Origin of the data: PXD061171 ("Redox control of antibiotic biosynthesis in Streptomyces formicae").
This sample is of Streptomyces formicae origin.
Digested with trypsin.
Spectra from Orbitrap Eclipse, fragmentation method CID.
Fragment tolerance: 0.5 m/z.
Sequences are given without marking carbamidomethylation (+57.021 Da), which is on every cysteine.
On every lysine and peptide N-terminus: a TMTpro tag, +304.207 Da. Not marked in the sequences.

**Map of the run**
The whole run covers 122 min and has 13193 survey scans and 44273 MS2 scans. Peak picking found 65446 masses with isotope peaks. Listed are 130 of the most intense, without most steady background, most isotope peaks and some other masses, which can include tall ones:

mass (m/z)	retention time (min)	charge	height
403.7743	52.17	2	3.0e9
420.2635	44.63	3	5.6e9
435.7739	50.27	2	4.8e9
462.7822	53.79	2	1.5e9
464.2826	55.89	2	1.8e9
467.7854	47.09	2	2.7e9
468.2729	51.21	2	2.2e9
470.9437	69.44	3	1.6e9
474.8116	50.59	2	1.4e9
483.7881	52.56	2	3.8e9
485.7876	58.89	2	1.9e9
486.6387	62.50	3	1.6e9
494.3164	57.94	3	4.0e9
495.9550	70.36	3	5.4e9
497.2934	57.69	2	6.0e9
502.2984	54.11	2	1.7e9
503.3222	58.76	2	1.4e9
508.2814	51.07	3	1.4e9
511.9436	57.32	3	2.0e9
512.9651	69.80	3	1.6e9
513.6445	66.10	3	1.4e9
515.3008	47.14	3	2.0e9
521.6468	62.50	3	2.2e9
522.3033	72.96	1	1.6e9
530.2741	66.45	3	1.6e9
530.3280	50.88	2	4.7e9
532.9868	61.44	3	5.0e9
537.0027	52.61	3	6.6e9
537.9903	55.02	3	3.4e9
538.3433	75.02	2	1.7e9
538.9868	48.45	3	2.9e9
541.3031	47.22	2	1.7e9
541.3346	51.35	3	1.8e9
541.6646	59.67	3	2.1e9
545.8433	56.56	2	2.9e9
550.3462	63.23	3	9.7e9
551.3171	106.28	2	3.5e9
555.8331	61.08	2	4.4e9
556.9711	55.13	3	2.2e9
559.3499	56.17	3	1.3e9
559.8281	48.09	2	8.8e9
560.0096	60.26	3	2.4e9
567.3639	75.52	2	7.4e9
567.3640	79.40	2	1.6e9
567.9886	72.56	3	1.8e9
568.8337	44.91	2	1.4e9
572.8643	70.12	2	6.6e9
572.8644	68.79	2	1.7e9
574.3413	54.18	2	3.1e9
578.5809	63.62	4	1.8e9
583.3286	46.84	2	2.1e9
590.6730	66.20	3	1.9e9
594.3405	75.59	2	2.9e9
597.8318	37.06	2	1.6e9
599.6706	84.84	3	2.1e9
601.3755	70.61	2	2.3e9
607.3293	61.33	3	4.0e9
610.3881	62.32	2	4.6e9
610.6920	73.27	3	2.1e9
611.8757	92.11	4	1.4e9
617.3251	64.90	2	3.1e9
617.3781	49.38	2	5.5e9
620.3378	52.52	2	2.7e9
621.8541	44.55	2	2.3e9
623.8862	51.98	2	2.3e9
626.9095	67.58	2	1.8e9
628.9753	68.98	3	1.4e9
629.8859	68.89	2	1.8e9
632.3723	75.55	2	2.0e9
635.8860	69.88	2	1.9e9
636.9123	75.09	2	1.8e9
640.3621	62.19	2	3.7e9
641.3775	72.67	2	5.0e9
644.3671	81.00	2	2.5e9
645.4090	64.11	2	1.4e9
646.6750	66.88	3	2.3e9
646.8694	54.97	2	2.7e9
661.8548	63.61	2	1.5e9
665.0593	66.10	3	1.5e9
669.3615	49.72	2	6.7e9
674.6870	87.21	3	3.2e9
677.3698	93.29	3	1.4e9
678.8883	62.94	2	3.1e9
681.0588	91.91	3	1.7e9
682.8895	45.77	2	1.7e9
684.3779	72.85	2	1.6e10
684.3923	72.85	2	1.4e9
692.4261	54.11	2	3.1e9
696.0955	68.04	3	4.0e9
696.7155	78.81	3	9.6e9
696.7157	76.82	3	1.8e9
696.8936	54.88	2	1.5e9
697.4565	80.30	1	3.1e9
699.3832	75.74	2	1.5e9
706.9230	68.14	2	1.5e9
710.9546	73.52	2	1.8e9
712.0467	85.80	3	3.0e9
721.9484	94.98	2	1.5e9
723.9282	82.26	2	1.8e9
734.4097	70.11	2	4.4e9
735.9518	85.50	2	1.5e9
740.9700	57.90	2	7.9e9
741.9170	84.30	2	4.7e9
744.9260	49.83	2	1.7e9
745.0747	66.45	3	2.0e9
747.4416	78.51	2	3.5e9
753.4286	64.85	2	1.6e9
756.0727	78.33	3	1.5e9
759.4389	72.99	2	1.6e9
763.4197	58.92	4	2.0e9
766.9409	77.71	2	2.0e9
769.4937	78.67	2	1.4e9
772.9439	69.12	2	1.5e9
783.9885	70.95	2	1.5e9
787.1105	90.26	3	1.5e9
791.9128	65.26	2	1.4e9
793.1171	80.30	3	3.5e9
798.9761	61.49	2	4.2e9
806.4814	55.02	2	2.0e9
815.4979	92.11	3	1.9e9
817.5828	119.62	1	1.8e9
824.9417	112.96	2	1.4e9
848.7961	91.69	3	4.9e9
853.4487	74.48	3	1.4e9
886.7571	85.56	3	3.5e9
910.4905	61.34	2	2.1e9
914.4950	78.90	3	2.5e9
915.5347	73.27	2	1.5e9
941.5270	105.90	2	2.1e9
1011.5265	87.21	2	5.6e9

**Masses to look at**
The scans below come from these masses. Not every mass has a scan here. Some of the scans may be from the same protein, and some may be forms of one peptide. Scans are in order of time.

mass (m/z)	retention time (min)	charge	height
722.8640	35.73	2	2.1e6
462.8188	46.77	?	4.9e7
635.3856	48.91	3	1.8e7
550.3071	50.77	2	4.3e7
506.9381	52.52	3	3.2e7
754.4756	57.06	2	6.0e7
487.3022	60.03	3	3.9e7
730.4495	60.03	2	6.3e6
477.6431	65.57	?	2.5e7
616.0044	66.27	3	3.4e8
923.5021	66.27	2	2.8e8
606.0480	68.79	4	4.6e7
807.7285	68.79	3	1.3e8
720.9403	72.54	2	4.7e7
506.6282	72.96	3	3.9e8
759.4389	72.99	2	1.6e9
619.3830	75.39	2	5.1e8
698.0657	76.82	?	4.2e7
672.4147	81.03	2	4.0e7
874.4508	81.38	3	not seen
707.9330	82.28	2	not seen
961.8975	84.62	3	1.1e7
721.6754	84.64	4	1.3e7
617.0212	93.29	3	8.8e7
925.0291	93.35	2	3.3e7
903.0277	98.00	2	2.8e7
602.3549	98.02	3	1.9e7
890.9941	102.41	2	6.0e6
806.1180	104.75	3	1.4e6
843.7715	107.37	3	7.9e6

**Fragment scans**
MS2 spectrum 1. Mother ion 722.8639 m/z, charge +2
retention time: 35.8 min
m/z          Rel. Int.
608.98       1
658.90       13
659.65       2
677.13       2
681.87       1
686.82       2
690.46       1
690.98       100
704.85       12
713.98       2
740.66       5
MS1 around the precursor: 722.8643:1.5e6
Candidates, best first:
- GM(ox)GSLGAM(ox)QTR: 0.60
Fragment ions: -

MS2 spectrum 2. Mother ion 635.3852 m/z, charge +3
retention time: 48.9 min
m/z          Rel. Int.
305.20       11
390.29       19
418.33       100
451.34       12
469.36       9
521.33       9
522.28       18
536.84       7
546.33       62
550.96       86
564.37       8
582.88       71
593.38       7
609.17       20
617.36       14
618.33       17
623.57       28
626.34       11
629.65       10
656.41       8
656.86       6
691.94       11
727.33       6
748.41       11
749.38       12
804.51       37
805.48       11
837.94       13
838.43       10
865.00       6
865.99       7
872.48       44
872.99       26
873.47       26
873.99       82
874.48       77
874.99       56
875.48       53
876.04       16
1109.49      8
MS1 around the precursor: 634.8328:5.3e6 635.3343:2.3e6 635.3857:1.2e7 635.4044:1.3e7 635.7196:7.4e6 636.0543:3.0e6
Candidates, best first:
- AEKYPNAAK: 0.90
Fragment ions: b4(2+) = 550.96 | y5 = 804.51 | y2 = 522.28 | y1 = 451.34 | b7(2+) = 691.94 | y5 isotope = 805.48 | precursor-H2O(3+) = 629.65 | b3(2+) = 469.36 | b6(2+) = 656.41 | y3 = 593.38 | b8(2+) = 727.33

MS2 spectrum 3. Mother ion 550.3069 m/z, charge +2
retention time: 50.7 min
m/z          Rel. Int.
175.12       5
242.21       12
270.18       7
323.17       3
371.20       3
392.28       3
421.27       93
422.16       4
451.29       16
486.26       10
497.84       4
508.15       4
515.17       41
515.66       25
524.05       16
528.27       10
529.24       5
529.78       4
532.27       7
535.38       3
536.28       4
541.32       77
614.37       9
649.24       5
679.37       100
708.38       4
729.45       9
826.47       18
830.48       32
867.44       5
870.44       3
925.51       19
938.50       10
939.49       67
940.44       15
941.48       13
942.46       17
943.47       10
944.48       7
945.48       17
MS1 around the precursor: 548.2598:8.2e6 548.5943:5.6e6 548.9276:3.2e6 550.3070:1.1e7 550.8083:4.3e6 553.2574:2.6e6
Candidates, best first:
- STADFVR: 0.95
Fragment ions: b4 = 679.37 | y3 = 421.27 | precursor-H2O(2+) = 541.32 | b6 = 925.51 | b5 = 826.47 | y1 = 175.12 | y3 isotope = 422.16 | y6 = 708.38 | b1 = 392.28

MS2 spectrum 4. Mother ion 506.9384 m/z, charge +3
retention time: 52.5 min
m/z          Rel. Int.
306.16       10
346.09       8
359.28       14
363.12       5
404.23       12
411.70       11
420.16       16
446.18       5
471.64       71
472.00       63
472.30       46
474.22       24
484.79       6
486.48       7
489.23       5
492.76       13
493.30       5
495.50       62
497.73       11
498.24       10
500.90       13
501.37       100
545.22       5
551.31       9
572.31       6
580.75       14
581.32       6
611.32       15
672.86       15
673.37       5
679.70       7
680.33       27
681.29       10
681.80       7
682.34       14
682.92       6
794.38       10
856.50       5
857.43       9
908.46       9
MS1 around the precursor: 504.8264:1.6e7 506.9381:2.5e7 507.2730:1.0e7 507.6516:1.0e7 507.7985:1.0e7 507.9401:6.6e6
Candidates, best first:
- VFENNHDLAR: 0.99
Fragment ions: b3 = 680.33 | y4 = 474.22 | y7(2+) = 420.16 | y5 = 611.32 | b9(2+) = 672.86 | y3 = 359.28 | b7(2+) = 580.75 | precursor-H2O(3+) = 500.90 | b1 = 404.23 | y7-NH3(2+) or y7-H2O(2+) = 411.70 | y5(2+) = 306.16 | b4 = 794.38 | b3 isotope = 681.29 | b2 = 551.31 | b5 = 908.46 | y8(2+) = 484.79 | y6(2+) = 363.12

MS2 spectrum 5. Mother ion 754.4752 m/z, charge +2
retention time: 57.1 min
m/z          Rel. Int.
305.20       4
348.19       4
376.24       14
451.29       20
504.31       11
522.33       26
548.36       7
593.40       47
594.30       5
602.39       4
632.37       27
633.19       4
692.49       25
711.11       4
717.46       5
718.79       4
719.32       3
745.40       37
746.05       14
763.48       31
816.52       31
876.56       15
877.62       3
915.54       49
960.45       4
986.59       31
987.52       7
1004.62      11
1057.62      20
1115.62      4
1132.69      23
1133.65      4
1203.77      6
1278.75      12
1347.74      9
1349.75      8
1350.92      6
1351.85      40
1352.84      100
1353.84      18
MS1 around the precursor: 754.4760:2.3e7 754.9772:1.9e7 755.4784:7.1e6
Candidates, best first:
- AQQIAVAAK: 0.99
Fragment ions: b6 = 915.54 | y3 = 593.40 | b5 = 816.52 | b7 = 986.59 | y5 = 763.48 | b3 = 632.37 | y2 = 522.33 | y4 = 692.49 | y8 = 1132.69 | b8 = 1057.62 | y1 = 451.29 | y6 = 876.56 | b1 = 376.24 | y7 = 1004.62 | b2 = 504.31 | a4 = 717.46 | y3 isotope = 594.30 | a1 = 348.19 | y8-NH3 = 1115.62 | b3 isotope = 633.19 | y8 isotope = 1133.65 | y6 isotope = 877.62

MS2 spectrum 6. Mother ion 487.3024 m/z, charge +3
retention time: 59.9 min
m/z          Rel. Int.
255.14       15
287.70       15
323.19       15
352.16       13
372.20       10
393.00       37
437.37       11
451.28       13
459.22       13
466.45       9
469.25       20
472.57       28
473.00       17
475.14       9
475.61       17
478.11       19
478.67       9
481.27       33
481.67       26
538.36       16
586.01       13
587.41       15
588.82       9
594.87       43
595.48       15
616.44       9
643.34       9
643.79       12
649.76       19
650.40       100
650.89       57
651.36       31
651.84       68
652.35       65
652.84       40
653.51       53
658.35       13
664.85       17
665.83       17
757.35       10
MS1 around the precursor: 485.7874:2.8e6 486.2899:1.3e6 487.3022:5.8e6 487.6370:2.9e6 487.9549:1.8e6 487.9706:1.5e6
Candidates, best first:
- LREVATTLPR: 0.99
Fragment ions: b8(2+) = 594.87 | precursor-H2O(3+) = 481.27 | y4-NH3 = 469.25 | b7(2+) = 538.36 | y5 = 587.41 | y2-NH3 = 255.14 | b2(2+) = 287.70 | b8-H2O(2+) = 586.01 | y6 = 658.35 | b5(2+) = 437.37 | y7 = 757.35 | b9(2+) = 643.34

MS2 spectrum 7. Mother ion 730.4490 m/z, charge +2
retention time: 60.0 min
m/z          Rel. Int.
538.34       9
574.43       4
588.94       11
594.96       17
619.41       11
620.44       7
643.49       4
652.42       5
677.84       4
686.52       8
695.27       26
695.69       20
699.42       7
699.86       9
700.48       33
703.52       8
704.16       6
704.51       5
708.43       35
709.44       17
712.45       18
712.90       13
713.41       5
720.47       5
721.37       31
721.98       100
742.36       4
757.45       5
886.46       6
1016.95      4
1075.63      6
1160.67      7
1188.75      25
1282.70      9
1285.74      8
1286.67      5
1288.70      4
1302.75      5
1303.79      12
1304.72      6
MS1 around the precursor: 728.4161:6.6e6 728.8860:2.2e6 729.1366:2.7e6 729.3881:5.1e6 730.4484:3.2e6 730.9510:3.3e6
Same neutral mass as scan 6, in a different charge state and at about the same time. The peaks in common include scan 6's b7(2+), b8(2+) and y7.
Candidates, best first:
- LREVATTLPR: 0.99
Fragment ions: precursor-H2O(2+) = 721.37 | b8 = 1188.75 | b8(2+) = 594.96 | b7(2+) = 538.34 | b9 = 1285.74 | b3 = 703.52 | b3-NH3 = 686.52 | a8 = 1160.67 | y8 = 886.46 | b7 = 1075.63 | y7 = 757.45 | b9 isotope = 1286.67 | b2 = 574.43

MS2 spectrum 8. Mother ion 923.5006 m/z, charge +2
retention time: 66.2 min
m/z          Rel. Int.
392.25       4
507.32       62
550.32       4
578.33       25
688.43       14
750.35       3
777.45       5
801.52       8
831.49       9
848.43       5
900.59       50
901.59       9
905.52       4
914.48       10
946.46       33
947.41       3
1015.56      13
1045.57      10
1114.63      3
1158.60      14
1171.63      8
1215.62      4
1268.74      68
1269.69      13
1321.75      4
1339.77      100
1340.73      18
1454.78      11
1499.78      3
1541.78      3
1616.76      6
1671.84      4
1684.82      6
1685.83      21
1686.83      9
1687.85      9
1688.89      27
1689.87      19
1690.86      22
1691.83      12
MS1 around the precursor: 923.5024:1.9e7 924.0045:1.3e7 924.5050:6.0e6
Candidates, best first:
- SDAPGVDVIGGNIATR: 0.99
Fragment ions: y14 = 1339.77 | y13 = 1268.74 | b2 = 507.32 | y9 = 900.59 | b7 = 946.46 | b3 = 578.33 | y14 isotope = 1340.73 | y7 = 688.43 | b9 = 1158.60 | y10 = 1015.56 | y13 isotope = 1269.69 | y15 = 1454.78 | b8 = 1045.57 | precursor-H2O(2+) = 914.48 | y9 isotope = 901.59 | b6 = 831.49 | y12 = 1171.63 | y8 = 801.52 | y14-H2O = 1321.75 | b15 = 1671.84 | b1 = 392.25 | a3 = 550.32 | b10 = 1215.62 | b13 = 1499.78 | b7 isotope = 947.41 | y11 = 1114.63

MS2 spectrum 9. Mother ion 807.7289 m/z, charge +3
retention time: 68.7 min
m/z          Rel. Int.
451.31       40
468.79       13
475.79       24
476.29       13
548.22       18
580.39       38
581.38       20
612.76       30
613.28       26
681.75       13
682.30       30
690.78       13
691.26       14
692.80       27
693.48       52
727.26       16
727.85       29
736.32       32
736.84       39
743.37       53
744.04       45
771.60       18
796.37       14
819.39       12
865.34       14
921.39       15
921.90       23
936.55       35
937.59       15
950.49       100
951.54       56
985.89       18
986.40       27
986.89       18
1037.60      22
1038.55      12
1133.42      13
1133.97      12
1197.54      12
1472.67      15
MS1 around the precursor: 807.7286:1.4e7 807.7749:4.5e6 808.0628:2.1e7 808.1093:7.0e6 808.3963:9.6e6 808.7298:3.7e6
Candidates, best first:
- FETHFEECSPCLEK: 0.99
Fragment ions: y5 = 950.49 | y5 isotope = 951.54 | y3 = 693.48 | y1 = 451.31 | y2 = 580.39 | b9(2+) = 736.32 | b3 = 682.30 | b7(2+) = 612.76 | b8(2+) = 692.80 | b13(2+) = 986.40 | y5(2+) = 475.79 | b12(2+) = 921.90 | y6 = 1037.60 | b6(2+) = 548.22 | b9-H2O(2+) = 727.26 | b11(2+) = 865.34 | b4 = 819.39 | y6 isotope = 1038.55 | y7 = 1197.54

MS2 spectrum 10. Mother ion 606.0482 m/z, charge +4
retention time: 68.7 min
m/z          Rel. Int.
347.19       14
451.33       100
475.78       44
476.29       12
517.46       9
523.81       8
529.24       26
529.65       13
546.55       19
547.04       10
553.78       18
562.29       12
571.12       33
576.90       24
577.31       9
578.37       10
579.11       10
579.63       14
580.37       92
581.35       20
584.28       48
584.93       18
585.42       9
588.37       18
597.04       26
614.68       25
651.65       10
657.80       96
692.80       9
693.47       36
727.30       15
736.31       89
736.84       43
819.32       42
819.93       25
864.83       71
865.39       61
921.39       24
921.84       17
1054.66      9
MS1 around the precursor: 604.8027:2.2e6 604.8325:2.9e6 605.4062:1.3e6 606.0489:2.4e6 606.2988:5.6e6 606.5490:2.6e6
Same neutral mass as scan 9, at another charge and at about the same time. Recurring here: scan 9's b4, b8(2+), b9(2+), b12(2+), y1, y2, y3 and y5(2+).
Candidates, best first:
- FETHFEECSPCLEK: 0.99
Fragment ions: y1 = 451.33 | y2 = 580.37 | b9(2+) = 736.31 | b11(2+) = 864.83 | y5(2+) = 475.78 | b4 = 819.32 | y3 = 693.47 | b12(2+) = 921.84 | b9-H2O(2+) = 727.30 | y3(2+) = 347.19 | y2-H2O = 562.29 | b8(2+) = 692.80

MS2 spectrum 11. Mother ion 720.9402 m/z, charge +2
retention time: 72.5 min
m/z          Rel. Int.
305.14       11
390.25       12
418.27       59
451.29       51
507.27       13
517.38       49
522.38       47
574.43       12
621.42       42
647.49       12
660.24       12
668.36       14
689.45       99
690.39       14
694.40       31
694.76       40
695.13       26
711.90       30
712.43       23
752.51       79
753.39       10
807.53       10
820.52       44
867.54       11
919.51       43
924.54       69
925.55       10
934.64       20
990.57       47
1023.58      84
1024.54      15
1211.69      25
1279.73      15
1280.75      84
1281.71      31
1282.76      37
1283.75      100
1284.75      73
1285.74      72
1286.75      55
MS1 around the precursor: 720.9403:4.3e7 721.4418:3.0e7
Candidates, best first:
- LVGDMVAK: 0.99
Fragment ions: b4 = 689.45 | y7 = 1023.58 | y4 = 752.51 | y6 = 924.54 | b1 = 418.27 | y1 = 451.29 | b2 = 517.38 | b7 = 990.57 | y2 = 522.38 | b5 = 820.52 | b6 = 919.51 | y3 = 621.42 | precursor-H2O(2+) = 711.90 | y7 isotope = 1024.54 | b4 isotope = 690.39 | b3 = 574.43 | a1 = 390.25 | y5 = 867.54 | y6 isotope = 925.55 | y4 isotope = 753.39

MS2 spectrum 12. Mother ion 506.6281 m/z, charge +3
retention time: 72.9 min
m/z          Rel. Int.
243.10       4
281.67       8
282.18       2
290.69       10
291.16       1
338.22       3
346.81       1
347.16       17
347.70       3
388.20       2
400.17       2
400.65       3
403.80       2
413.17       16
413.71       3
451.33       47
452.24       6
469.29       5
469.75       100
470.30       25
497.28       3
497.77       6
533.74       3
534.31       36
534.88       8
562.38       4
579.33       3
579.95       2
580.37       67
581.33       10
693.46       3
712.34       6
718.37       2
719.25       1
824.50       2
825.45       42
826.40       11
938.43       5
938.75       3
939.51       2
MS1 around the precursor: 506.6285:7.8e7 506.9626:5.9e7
Candidates, best first:
- YDELLEK: 0.95
Fragment ions: b5(2+) = 469.75 | y2 = 580.37 | y1 = 451.33 | b4 = 825.45 | b6(2+) = 534.31 | y3(2+) = 347.16 | b4(2+) = 413.17 | b4 isotope = 826.40 | y2(2+) = 290.69 | y2 isotope = 581.33 | y2-H2O(2+) = 281.67 | b3 = 712.34 | y1 isotope = 452.24 | b5 = 938.43 | y2-H2O = 562.38 | y3 = 693.46 | y4(2+) = 403.80

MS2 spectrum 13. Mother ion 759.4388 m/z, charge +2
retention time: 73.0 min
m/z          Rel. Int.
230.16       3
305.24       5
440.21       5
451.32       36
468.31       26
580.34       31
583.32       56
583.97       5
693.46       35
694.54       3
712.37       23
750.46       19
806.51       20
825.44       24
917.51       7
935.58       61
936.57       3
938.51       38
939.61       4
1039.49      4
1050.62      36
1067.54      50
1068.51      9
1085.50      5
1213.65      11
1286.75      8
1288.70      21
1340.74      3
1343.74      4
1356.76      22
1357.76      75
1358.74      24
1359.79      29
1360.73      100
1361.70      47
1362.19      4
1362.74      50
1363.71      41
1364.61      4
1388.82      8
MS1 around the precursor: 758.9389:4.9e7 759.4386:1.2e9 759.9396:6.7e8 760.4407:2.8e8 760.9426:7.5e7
The same neutral mass as scan 12, at another charge and at about the same time. Recurring here: that scan's b3, b4, b5, y1, y2 and y3.
Candidates, best first:
- YDELLEK: 0.99
Fragment ions: y5 = 935.58 | b2 = 583.32 | b6 = 1067.54 | b5 = 938.51 | y1 = 451.32 | y6 = 1050.62 | y3 = 693.46 | y2 = 580.34 | b1 = 468.31 | b4 = 825.44 | b3 = 712.37 | y4 = 806.51 | precursor-H2O(2+) = 750.46 | b6 isotope = 1068.51 | y5-H2O = 917.51 | a1 = 440.21 | b5 isotope = 939.61 | a6 = 1039.49 | y3 isotope = 694.54 | y5 isotope = 936.57

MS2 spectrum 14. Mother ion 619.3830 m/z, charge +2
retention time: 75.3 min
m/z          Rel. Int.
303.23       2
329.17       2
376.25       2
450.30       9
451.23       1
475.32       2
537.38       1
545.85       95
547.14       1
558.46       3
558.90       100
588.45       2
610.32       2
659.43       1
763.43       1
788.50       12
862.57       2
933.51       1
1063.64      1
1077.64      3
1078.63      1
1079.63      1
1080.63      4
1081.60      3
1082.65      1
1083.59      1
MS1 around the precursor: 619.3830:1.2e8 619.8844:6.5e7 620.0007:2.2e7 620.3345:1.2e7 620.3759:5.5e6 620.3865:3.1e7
Candidates, best first:
- AVLFVTAGR: 0.80
Fragment ions: b8 = 1063.64

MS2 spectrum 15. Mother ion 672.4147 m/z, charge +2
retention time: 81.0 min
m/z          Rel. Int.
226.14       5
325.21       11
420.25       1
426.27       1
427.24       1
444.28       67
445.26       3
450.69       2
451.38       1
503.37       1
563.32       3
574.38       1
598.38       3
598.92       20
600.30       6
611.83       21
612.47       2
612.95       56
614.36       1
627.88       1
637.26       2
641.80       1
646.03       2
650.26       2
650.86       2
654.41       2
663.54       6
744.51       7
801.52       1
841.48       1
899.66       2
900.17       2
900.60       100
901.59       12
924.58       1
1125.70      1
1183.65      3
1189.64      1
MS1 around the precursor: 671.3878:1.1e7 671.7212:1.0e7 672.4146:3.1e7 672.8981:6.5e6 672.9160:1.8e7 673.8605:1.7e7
Candidates, best first:
- VVAGIGVPQVT: 0.99
Fragment ions: b7 = 900.60 | y4 = 444.28 | b7 isotope = 901.59 | b5 = 744.51 | y6 = 600.30 | precursor-H2O(2+) = 663.54 | y4 isotope = 445.26 | b2 = 503.37 | b3 = 574.38 | b6 = 801.52 | b9 = 1125.70

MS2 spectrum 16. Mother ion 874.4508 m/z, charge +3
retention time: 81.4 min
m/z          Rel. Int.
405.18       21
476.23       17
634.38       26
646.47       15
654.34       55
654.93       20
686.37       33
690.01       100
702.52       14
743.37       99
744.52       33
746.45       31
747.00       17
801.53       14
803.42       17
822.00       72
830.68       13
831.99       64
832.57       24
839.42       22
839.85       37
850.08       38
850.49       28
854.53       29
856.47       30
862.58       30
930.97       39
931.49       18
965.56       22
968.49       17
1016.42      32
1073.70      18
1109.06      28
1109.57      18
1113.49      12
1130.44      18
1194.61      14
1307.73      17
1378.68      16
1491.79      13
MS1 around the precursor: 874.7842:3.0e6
Candidates, best first:
- SLEPAYTQLALNGSEGPLADDR: 0.99
Fragment ions: b10(2+) = 690.01 | y7 = 743.37 | b13(2+) = 831.99 | b9(2+) = 654.34 | b15-H2O(2+) = 930.97 | y6 = 686.37 | y7 isotope = 744.52 | y10 = 1016.42 | b11(2+) = 746.45 | b19(2+) = 1109.06 | b3 = 634.38 | b6 = 965.56 | y3 = 405.18 | b18(2+) = 1073.70 | y11 = 1130.44 | y4 = 476.23 | b12(2+) = 803.42 | b16(2+) = 968.49 | b9 = 1307.73 | b10 = 1378.68 | b8 = 1194.61 | b11 = 1491.79 | y11-NH3 = 1113.49

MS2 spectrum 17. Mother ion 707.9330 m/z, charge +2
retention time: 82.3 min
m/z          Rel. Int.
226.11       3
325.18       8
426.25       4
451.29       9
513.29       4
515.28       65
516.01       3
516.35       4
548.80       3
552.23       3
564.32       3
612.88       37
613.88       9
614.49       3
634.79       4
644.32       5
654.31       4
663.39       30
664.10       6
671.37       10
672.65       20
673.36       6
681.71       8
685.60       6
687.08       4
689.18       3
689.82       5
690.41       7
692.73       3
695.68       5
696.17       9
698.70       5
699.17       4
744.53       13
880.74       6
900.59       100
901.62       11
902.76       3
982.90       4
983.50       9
Compared with scan 15, this peptide measures about 71.04 Da heavier. Recurring here: scan 15's b5 and b7. Moved by the same mass: scan 15's y4 to 515.28 (y5 here), y6 to 671.37 (y7 here).
Candidates, best first:
- VVAGIGVPQVTA: 0.80
Fragment ions: b7 = 900.59 | y5 = 515.28 | b5 = 744.53 | b7 isotope = 901.62 | y7 = 671.37 | y7-NH3 = 654.31

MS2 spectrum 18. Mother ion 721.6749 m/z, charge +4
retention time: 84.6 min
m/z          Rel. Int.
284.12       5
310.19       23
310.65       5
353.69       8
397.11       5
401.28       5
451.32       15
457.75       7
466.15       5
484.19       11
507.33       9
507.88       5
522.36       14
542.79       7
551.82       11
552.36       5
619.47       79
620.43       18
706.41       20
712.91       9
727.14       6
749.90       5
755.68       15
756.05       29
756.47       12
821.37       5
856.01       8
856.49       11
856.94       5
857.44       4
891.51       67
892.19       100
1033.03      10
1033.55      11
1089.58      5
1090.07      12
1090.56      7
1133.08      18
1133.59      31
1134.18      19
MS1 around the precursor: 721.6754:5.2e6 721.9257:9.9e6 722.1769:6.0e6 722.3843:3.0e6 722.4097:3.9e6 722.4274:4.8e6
Candidates, best first:
- IIQAALVPDRTDLAPGELSPAK: 0.90
Fragment ions: y3 = 619.47 | b14(2+) = 891.51 | b19(2+) = 1133.59 | y3(2+) = 310.19 | y4 = 706.41 | y3 isotope = 620.43 | y1 = 451.32 | y2 = 522.36 | b18(2+) = 1090.07 | y8(2+) = 551.82 | b13(2+) = 856.49 | b17(2+) or y17-H2O(2+) = 1033.03 | b7(2+) = 507.33 | y4(2+) = 353.69

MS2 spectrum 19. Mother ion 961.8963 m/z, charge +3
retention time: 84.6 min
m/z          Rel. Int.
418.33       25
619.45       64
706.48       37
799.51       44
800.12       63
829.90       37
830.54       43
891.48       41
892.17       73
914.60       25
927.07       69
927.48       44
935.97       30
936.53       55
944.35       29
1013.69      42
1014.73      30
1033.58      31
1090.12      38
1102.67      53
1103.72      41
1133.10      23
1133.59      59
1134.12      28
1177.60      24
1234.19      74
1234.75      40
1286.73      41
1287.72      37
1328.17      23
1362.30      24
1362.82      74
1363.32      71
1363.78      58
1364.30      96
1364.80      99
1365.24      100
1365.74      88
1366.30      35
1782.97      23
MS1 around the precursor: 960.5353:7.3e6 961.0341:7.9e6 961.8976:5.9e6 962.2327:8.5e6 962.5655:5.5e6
The same neutral mass as scan 18, at another charge and at about the same time. The peaks in common include scan 18's b14(2+), b18(2+), b19(2+), y3 and y4.
Candidates, best first:
- IIQAALVPDRTDLAPGELSPAK: 0.90
Fragment ions: b10-NH3 = 1364.80 | y21(2+) = 1234.19 | y3 = 619.45 | b19(2+) = 1133.59 | y8 = 1102.67 | b12(2+) = 799.51 | b7 = 1013.69 | y8 isotope = 1103.72 | y10 = 1286.73 | b14(2+) = 891.48 | b18(2+) = 1090.12 | y4 = 706.48 | y13(2+) = 829.90 | y10 isotope = 1287.72 | b17(2+) = 1033.58 | y15(2+) = 935.97 | b7 isotope = 1014.73 | b6 = 914.60 | b1 = 418.33 | y20(2+) = 1177.60

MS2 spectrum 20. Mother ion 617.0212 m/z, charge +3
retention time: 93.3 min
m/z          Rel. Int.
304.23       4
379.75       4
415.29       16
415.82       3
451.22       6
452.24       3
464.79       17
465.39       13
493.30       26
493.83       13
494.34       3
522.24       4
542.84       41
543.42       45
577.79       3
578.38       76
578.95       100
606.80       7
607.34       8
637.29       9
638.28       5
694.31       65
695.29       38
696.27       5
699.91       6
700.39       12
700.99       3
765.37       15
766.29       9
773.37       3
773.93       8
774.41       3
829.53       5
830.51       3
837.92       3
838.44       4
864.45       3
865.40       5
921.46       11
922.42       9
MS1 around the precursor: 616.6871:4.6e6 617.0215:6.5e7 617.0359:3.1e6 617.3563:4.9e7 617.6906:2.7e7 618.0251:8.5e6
Candidates, best first:
- LLVGAAVGVAGDAFER: 0.99
Fragment ions: b10(2+) = 578.38 | y6 = 694.31 | b9(2+) = 542.84 | y6 isotope = 695.29 | b8(2+) = 493.30 | b7(2+) = 464.79 | b6(2+) = 415.29 | y7 = 765.37 | b13(2+) = 700.39 | y9 = 921.46 | y7 isotope = 766.29 | y5 = 637.29 | b14(2+) = 773.93 | b11(2+) = 606.80 | y3 = 451.22 | b6 = 829.53 | y2 = 304.23 | y4 = 522.24 | b6 isotope = 830.51 | y8 = 864.45 | b15(2+) = 837.92

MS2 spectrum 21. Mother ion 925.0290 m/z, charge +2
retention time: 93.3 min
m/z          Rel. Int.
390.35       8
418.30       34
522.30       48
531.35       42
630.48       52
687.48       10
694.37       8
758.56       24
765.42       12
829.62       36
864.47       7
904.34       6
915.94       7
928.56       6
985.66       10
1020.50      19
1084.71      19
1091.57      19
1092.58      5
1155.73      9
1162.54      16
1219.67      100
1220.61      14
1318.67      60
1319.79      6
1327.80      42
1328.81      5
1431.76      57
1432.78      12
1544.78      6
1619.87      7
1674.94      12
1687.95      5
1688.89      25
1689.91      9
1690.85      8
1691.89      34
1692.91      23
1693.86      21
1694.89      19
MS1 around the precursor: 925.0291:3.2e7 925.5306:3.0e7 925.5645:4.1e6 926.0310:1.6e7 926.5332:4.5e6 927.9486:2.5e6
The same neutral mass as scan 20, at another charge and at about the same time. Shared peaks include scan 20's b6, y4, y6, y7 and y8.
Candidates, best first:
- LLVGAAVGVAGDAFER: 0.99
Fragment ions: y13 = 1219.67 | y14 = 1318.67 | y15 = 1431.76 | b3 = 630.48 | y4 = 522.30 | b12 = 1327.80 | b2 = 531.35 | b6 = 829.62 | b1 = 418.30 | b5 = 758.56 | y10 = 1020.50 | b9 = 1084.71 | y11 = 1091.57 | y12 = 1162.54 | y13 isotope = 1220.61 | b15 = 1674.94 | y15 isotope = 1432.78 | y7 = 765.42 | b8 = 985.66 | b4 = 687.48 | b10 = 1155.73 | a1 = 390.35 | y6 = 694.37 | precursor-H2O(2+) = 915.94 | y8 = 864.47 | b7 = 928.56 | y9-NH3 = 904.34 | y14 isotope = 1319.79 | b12 isotope = 1328.81 | y11 isotope = 1092.58

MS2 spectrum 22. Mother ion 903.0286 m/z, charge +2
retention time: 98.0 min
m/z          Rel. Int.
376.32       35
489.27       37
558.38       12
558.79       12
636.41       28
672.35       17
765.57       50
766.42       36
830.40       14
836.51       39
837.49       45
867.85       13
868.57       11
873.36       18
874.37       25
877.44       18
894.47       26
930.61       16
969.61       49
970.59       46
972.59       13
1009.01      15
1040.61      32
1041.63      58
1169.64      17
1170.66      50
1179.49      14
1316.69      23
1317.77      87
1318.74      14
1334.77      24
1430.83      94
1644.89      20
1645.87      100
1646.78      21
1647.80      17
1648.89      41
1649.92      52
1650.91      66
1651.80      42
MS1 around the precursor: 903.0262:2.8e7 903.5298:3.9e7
Candidates, best first:
- ALFEAPTVAELALR: 0.90
Fragment ions: b4 = 765.57 | y9 = 969.61 | b5 = 836.51 | b2 = 489.27 | b1 = 376.32 | y10 = 1040.61 | b3 = 636.41 | y12 = 1316.69 | y11 = 1169.64 | y6 = 672.35

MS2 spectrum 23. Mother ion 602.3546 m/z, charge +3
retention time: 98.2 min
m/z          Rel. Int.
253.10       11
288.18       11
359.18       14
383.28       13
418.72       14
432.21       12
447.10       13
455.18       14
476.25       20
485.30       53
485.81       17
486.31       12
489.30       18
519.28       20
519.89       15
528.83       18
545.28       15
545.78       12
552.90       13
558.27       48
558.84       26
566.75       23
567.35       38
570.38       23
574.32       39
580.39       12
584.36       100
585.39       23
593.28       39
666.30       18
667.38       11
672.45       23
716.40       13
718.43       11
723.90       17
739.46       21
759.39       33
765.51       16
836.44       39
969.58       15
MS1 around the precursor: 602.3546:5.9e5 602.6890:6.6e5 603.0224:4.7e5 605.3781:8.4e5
The same neutral mass as scan 22, at another charge and at about the same time. The peaks in common include scan 22's b2, b4, b5, y6 and y9.
Candidates, best first:
- ALFEAPTVAELALR: 0.99
Fragment ions: y5-NH3 = 584.36 | y9(2+) = 485.30 | b8-H2O(2+) = 558.27 | b5 = 836.44 | b8(2+) = 567.35 | b12(2+) = 759.39 | y6 = 672.45 | b2 = 489.30 | b11(2+) = 723.90 | b4 = 765.51 | y9 = 969.58 | y3 = 359.18 | y2 = 288.18

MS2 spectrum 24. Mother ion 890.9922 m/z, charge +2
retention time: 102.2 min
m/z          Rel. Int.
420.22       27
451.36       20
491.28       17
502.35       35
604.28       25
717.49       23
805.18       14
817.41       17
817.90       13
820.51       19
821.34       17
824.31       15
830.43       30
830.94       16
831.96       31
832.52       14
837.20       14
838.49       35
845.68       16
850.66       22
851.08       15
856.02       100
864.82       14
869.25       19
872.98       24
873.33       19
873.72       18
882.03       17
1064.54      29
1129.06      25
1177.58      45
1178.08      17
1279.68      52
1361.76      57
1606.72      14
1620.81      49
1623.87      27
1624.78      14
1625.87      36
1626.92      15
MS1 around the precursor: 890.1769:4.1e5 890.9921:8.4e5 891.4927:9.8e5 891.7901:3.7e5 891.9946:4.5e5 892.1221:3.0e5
Candidates, best first:
- DALIQAFTDVVER: 0.99
Fragment ions: y12 = 1361.76 | b9 = 1279.68 | y10 = 1177.58 | y4 = 502.35 | y9 = 1064.54 | b1 = 420.22 | b3 = 604.28 | b4 = 717.49 | precursor-H2O(2+) = 882.03 | b2 = 491.28 | b5 = 845.68 | b12 = 1606.72

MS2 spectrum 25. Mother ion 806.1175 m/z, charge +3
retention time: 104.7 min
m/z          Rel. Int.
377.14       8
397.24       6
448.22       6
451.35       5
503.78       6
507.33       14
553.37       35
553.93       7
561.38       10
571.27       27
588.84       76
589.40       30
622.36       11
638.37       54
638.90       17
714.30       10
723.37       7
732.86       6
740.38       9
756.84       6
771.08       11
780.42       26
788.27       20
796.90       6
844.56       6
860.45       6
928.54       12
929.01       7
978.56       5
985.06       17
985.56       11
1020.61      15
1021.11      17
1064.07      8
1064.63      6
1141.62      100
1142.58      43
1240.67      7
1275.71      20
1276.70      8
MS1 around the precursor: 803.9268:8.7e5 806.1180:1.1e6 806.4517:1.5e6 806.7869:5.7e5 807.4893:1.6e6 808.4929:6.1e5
Candidates, best first:
- VFAGTPEVAVPALDALIASDR: 0.90
Fragment ions: y11 = 1141.62 | b9(2+) = 588.84 | b10(2+) = 638.37 | y11 isotope = 1142.58 | b8(2+) = 553.37 | y11(2+) = 571.27 | b5 = 780.42 | b10 = 1275.71 | b17(2+) = 985.06 | b18(2+) = 1020.61 | b16(2+) = 928.54 | b3 = 622.36 | y5 = 561.38 | b10 isotope = 1276.70 | b19(2+) = 1064.07 | y3 = 377.14 | y12 = 1240.67 | b7(2+) = 503.78 | y4 = 448.22 | y8 = 860.45 | a7 = 978.56

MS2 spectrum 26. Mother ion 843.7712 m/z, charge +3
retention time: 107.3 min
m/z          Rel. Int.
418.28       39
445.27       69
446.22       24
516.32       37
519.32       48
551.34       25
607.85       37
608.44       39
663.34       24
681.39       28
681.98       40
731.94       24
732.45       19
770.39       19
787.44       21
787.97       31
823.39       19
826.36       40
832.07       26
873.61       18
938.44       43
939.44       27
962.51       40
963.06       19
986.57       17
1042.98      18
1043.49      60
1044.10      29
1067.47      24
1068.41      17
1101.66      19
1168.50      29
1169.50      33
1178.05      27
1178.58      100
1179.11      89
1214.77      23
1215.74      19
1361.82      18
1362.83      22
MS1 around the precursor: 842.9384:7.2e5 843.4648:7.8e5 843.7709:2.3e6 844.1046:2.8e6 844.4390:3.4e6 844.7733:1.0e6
Candidates, best first:
- ITPGTVLDLFTEDCFAGNVR: 0.99
Fragment ions: b19(2+) = 1178.58 | y4 = 445.27 | b16(2+) = 1043.49 | b2 = 519.32 | y8 = 938.44 | b1 = 418.28 | y5 = 516.32 | b9(2+) = 607.85 | y10 = 1168.50 | b10(2+) = 681.39 | y8 isotope = 939.44 | b8(2+) = 551.34 | y4 isotope = 446.22 | y9 = 1067.47 | y6 = 663.34 | b11(2+) = 731.94 | b9 = 1214.77 | b12-H2O(2+) = 787.44 | y7 = 823.39 | b9 isotope = 1215.74 | b8 = 1101.66 | b6 = 873.61 | b10 = 1361.82 | y9 isotope = 1068.41 | b7 = 986.57

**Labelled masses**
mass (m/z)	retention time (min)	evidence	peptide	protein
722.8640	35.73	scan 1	GM(ox)GSLGAM(ox)QTR (uncertain)	guaB, if the peptide is right
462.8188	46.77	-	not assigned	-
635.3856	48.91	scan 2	AEKYPNAAK	guaB
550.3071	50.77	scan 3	STADFVR	Aminopeptidase N (A0A291QGC1)
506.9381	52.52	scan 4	VFENNHDLAR	Siderophore biosynthesis non-ribosomal peptide synthetase modules (A0A291Q0P4)
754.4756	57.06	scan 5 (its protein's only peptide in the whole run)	AQQIAVAAK	Peptidoglycan-binding protein (A0A291Q4H4) (rests on one peptide)
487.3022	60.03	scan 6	LREVATTLPR	Amidase (A0A291Q255)
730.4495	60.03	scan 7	LREVATTLPR	Amidase (A0A291Q255)
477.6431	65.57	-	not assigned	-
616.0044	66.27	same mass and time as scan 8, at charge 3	SDAPGVDVIGGNIATR	guaB
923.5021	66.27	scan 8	SDAPGVDVIGGNIATR	guaB
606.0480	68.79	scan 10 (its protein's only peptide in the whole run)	FETHFEECSPCLEK	Mycothiol system anti-sigma-R factor (A0ABY3WHS1) (rests on one peptide)
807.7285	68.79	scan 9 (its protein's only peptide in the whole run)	FETHFEECSPCLEK	Mycothiol system anti-sigma-R factor (A0ABY3WHS1) (rests on one peptide)
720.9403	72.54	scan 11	LVGDMVAK	guaB
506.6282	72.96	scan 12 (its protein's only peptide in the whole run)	YDELLEK	rplM (rests on one peptide)
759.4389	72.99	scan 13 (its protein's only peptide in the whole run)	YDELLEK	rplM (rests on one peptide)
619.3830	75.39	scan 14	AVLFVTAGR (uncertain)	Siderophore biosynthesis non-ribosomal peptide synthetase modules (A0A291Q0P4), if the peptide is right
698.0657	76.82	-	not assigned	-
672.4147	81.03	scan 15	VVAGIGVPQVT	guaB
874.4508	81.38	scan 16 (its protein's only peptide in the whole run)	SLEPAYTQLALNGSEGPLADDR	Oligopeptide ABC transporter, periplasmic oligopeptide-binding protein OppA (A0A291QFD3) (rests on one peptide)
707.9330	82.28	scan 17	VVAGIGVPQVTA (uncertain)	guaB, if the peptide is right
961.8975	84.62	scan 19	IIQAALVPDRTDLAPGELSPAK	fmt
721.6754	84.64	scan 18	IIQAALVPDRTDLAPGELSPAK	fmt
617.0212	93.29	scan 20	LLVGAAVGVAGDAFER	guaB
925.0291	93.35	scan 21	LLVGAAVGVAGDAFER	guaB
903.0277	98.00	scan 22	ALFEAPTVAELALR	Siderophore biosynthesis non-ribosomal peptide synthetase modules (A0A291Q0P4)
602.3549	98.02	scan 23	ALFEAPTVAELALR	Siderophore biosynthesis non-ribosomal peptide synthetase modules (A0A291Q0P4)
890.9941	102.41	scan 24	DALIQAFTDVVER	Siderophore biosynthesis non-ribosomal peptide synthetase modules (A0A291Q0P4)
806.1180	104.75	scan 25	VFAGTPEVAVPALDALIASDR	fmt
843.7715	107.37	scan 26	ITPGTVLDLFTEDCFAGNVR	Amidase (A0A291Q255)

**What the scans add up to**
- Scans 2, 8, 11, 15, 20 and 21: 5 peptides of Inosine-5'-monophosphate dehydrogenase (guaB, A0A291QED6). These scans cover residues 211-219, 225-240, 263-270, 273-288 and 316-326 of its 502 residues. Scans 1 and 17 may belong here too.
- Scans 4, 22, 23 and 24: 3 peptides of Siderophore biosynthesis non-ribosomal peptide synthetase modules (KY5_0291, A0A291Q0P4). These scans cover residues 39-51, 1036-1049 and 1238-1247 of its 1319 residues. Scan 14 may belong here too.
- Scans 6, 7 and 26: 2 peptides of Amidase (KY5_0557, A0A291Q255). These scans cover residues 29-48 and 328-337 of its 343 residues.
- Scans 18, 19 and 25: 2 peptides of Methionyl-tRNA formyltransferase (fmt, A0A291Q3C6). These scans cover residues 4-24 and 245-266 of its 314 residues.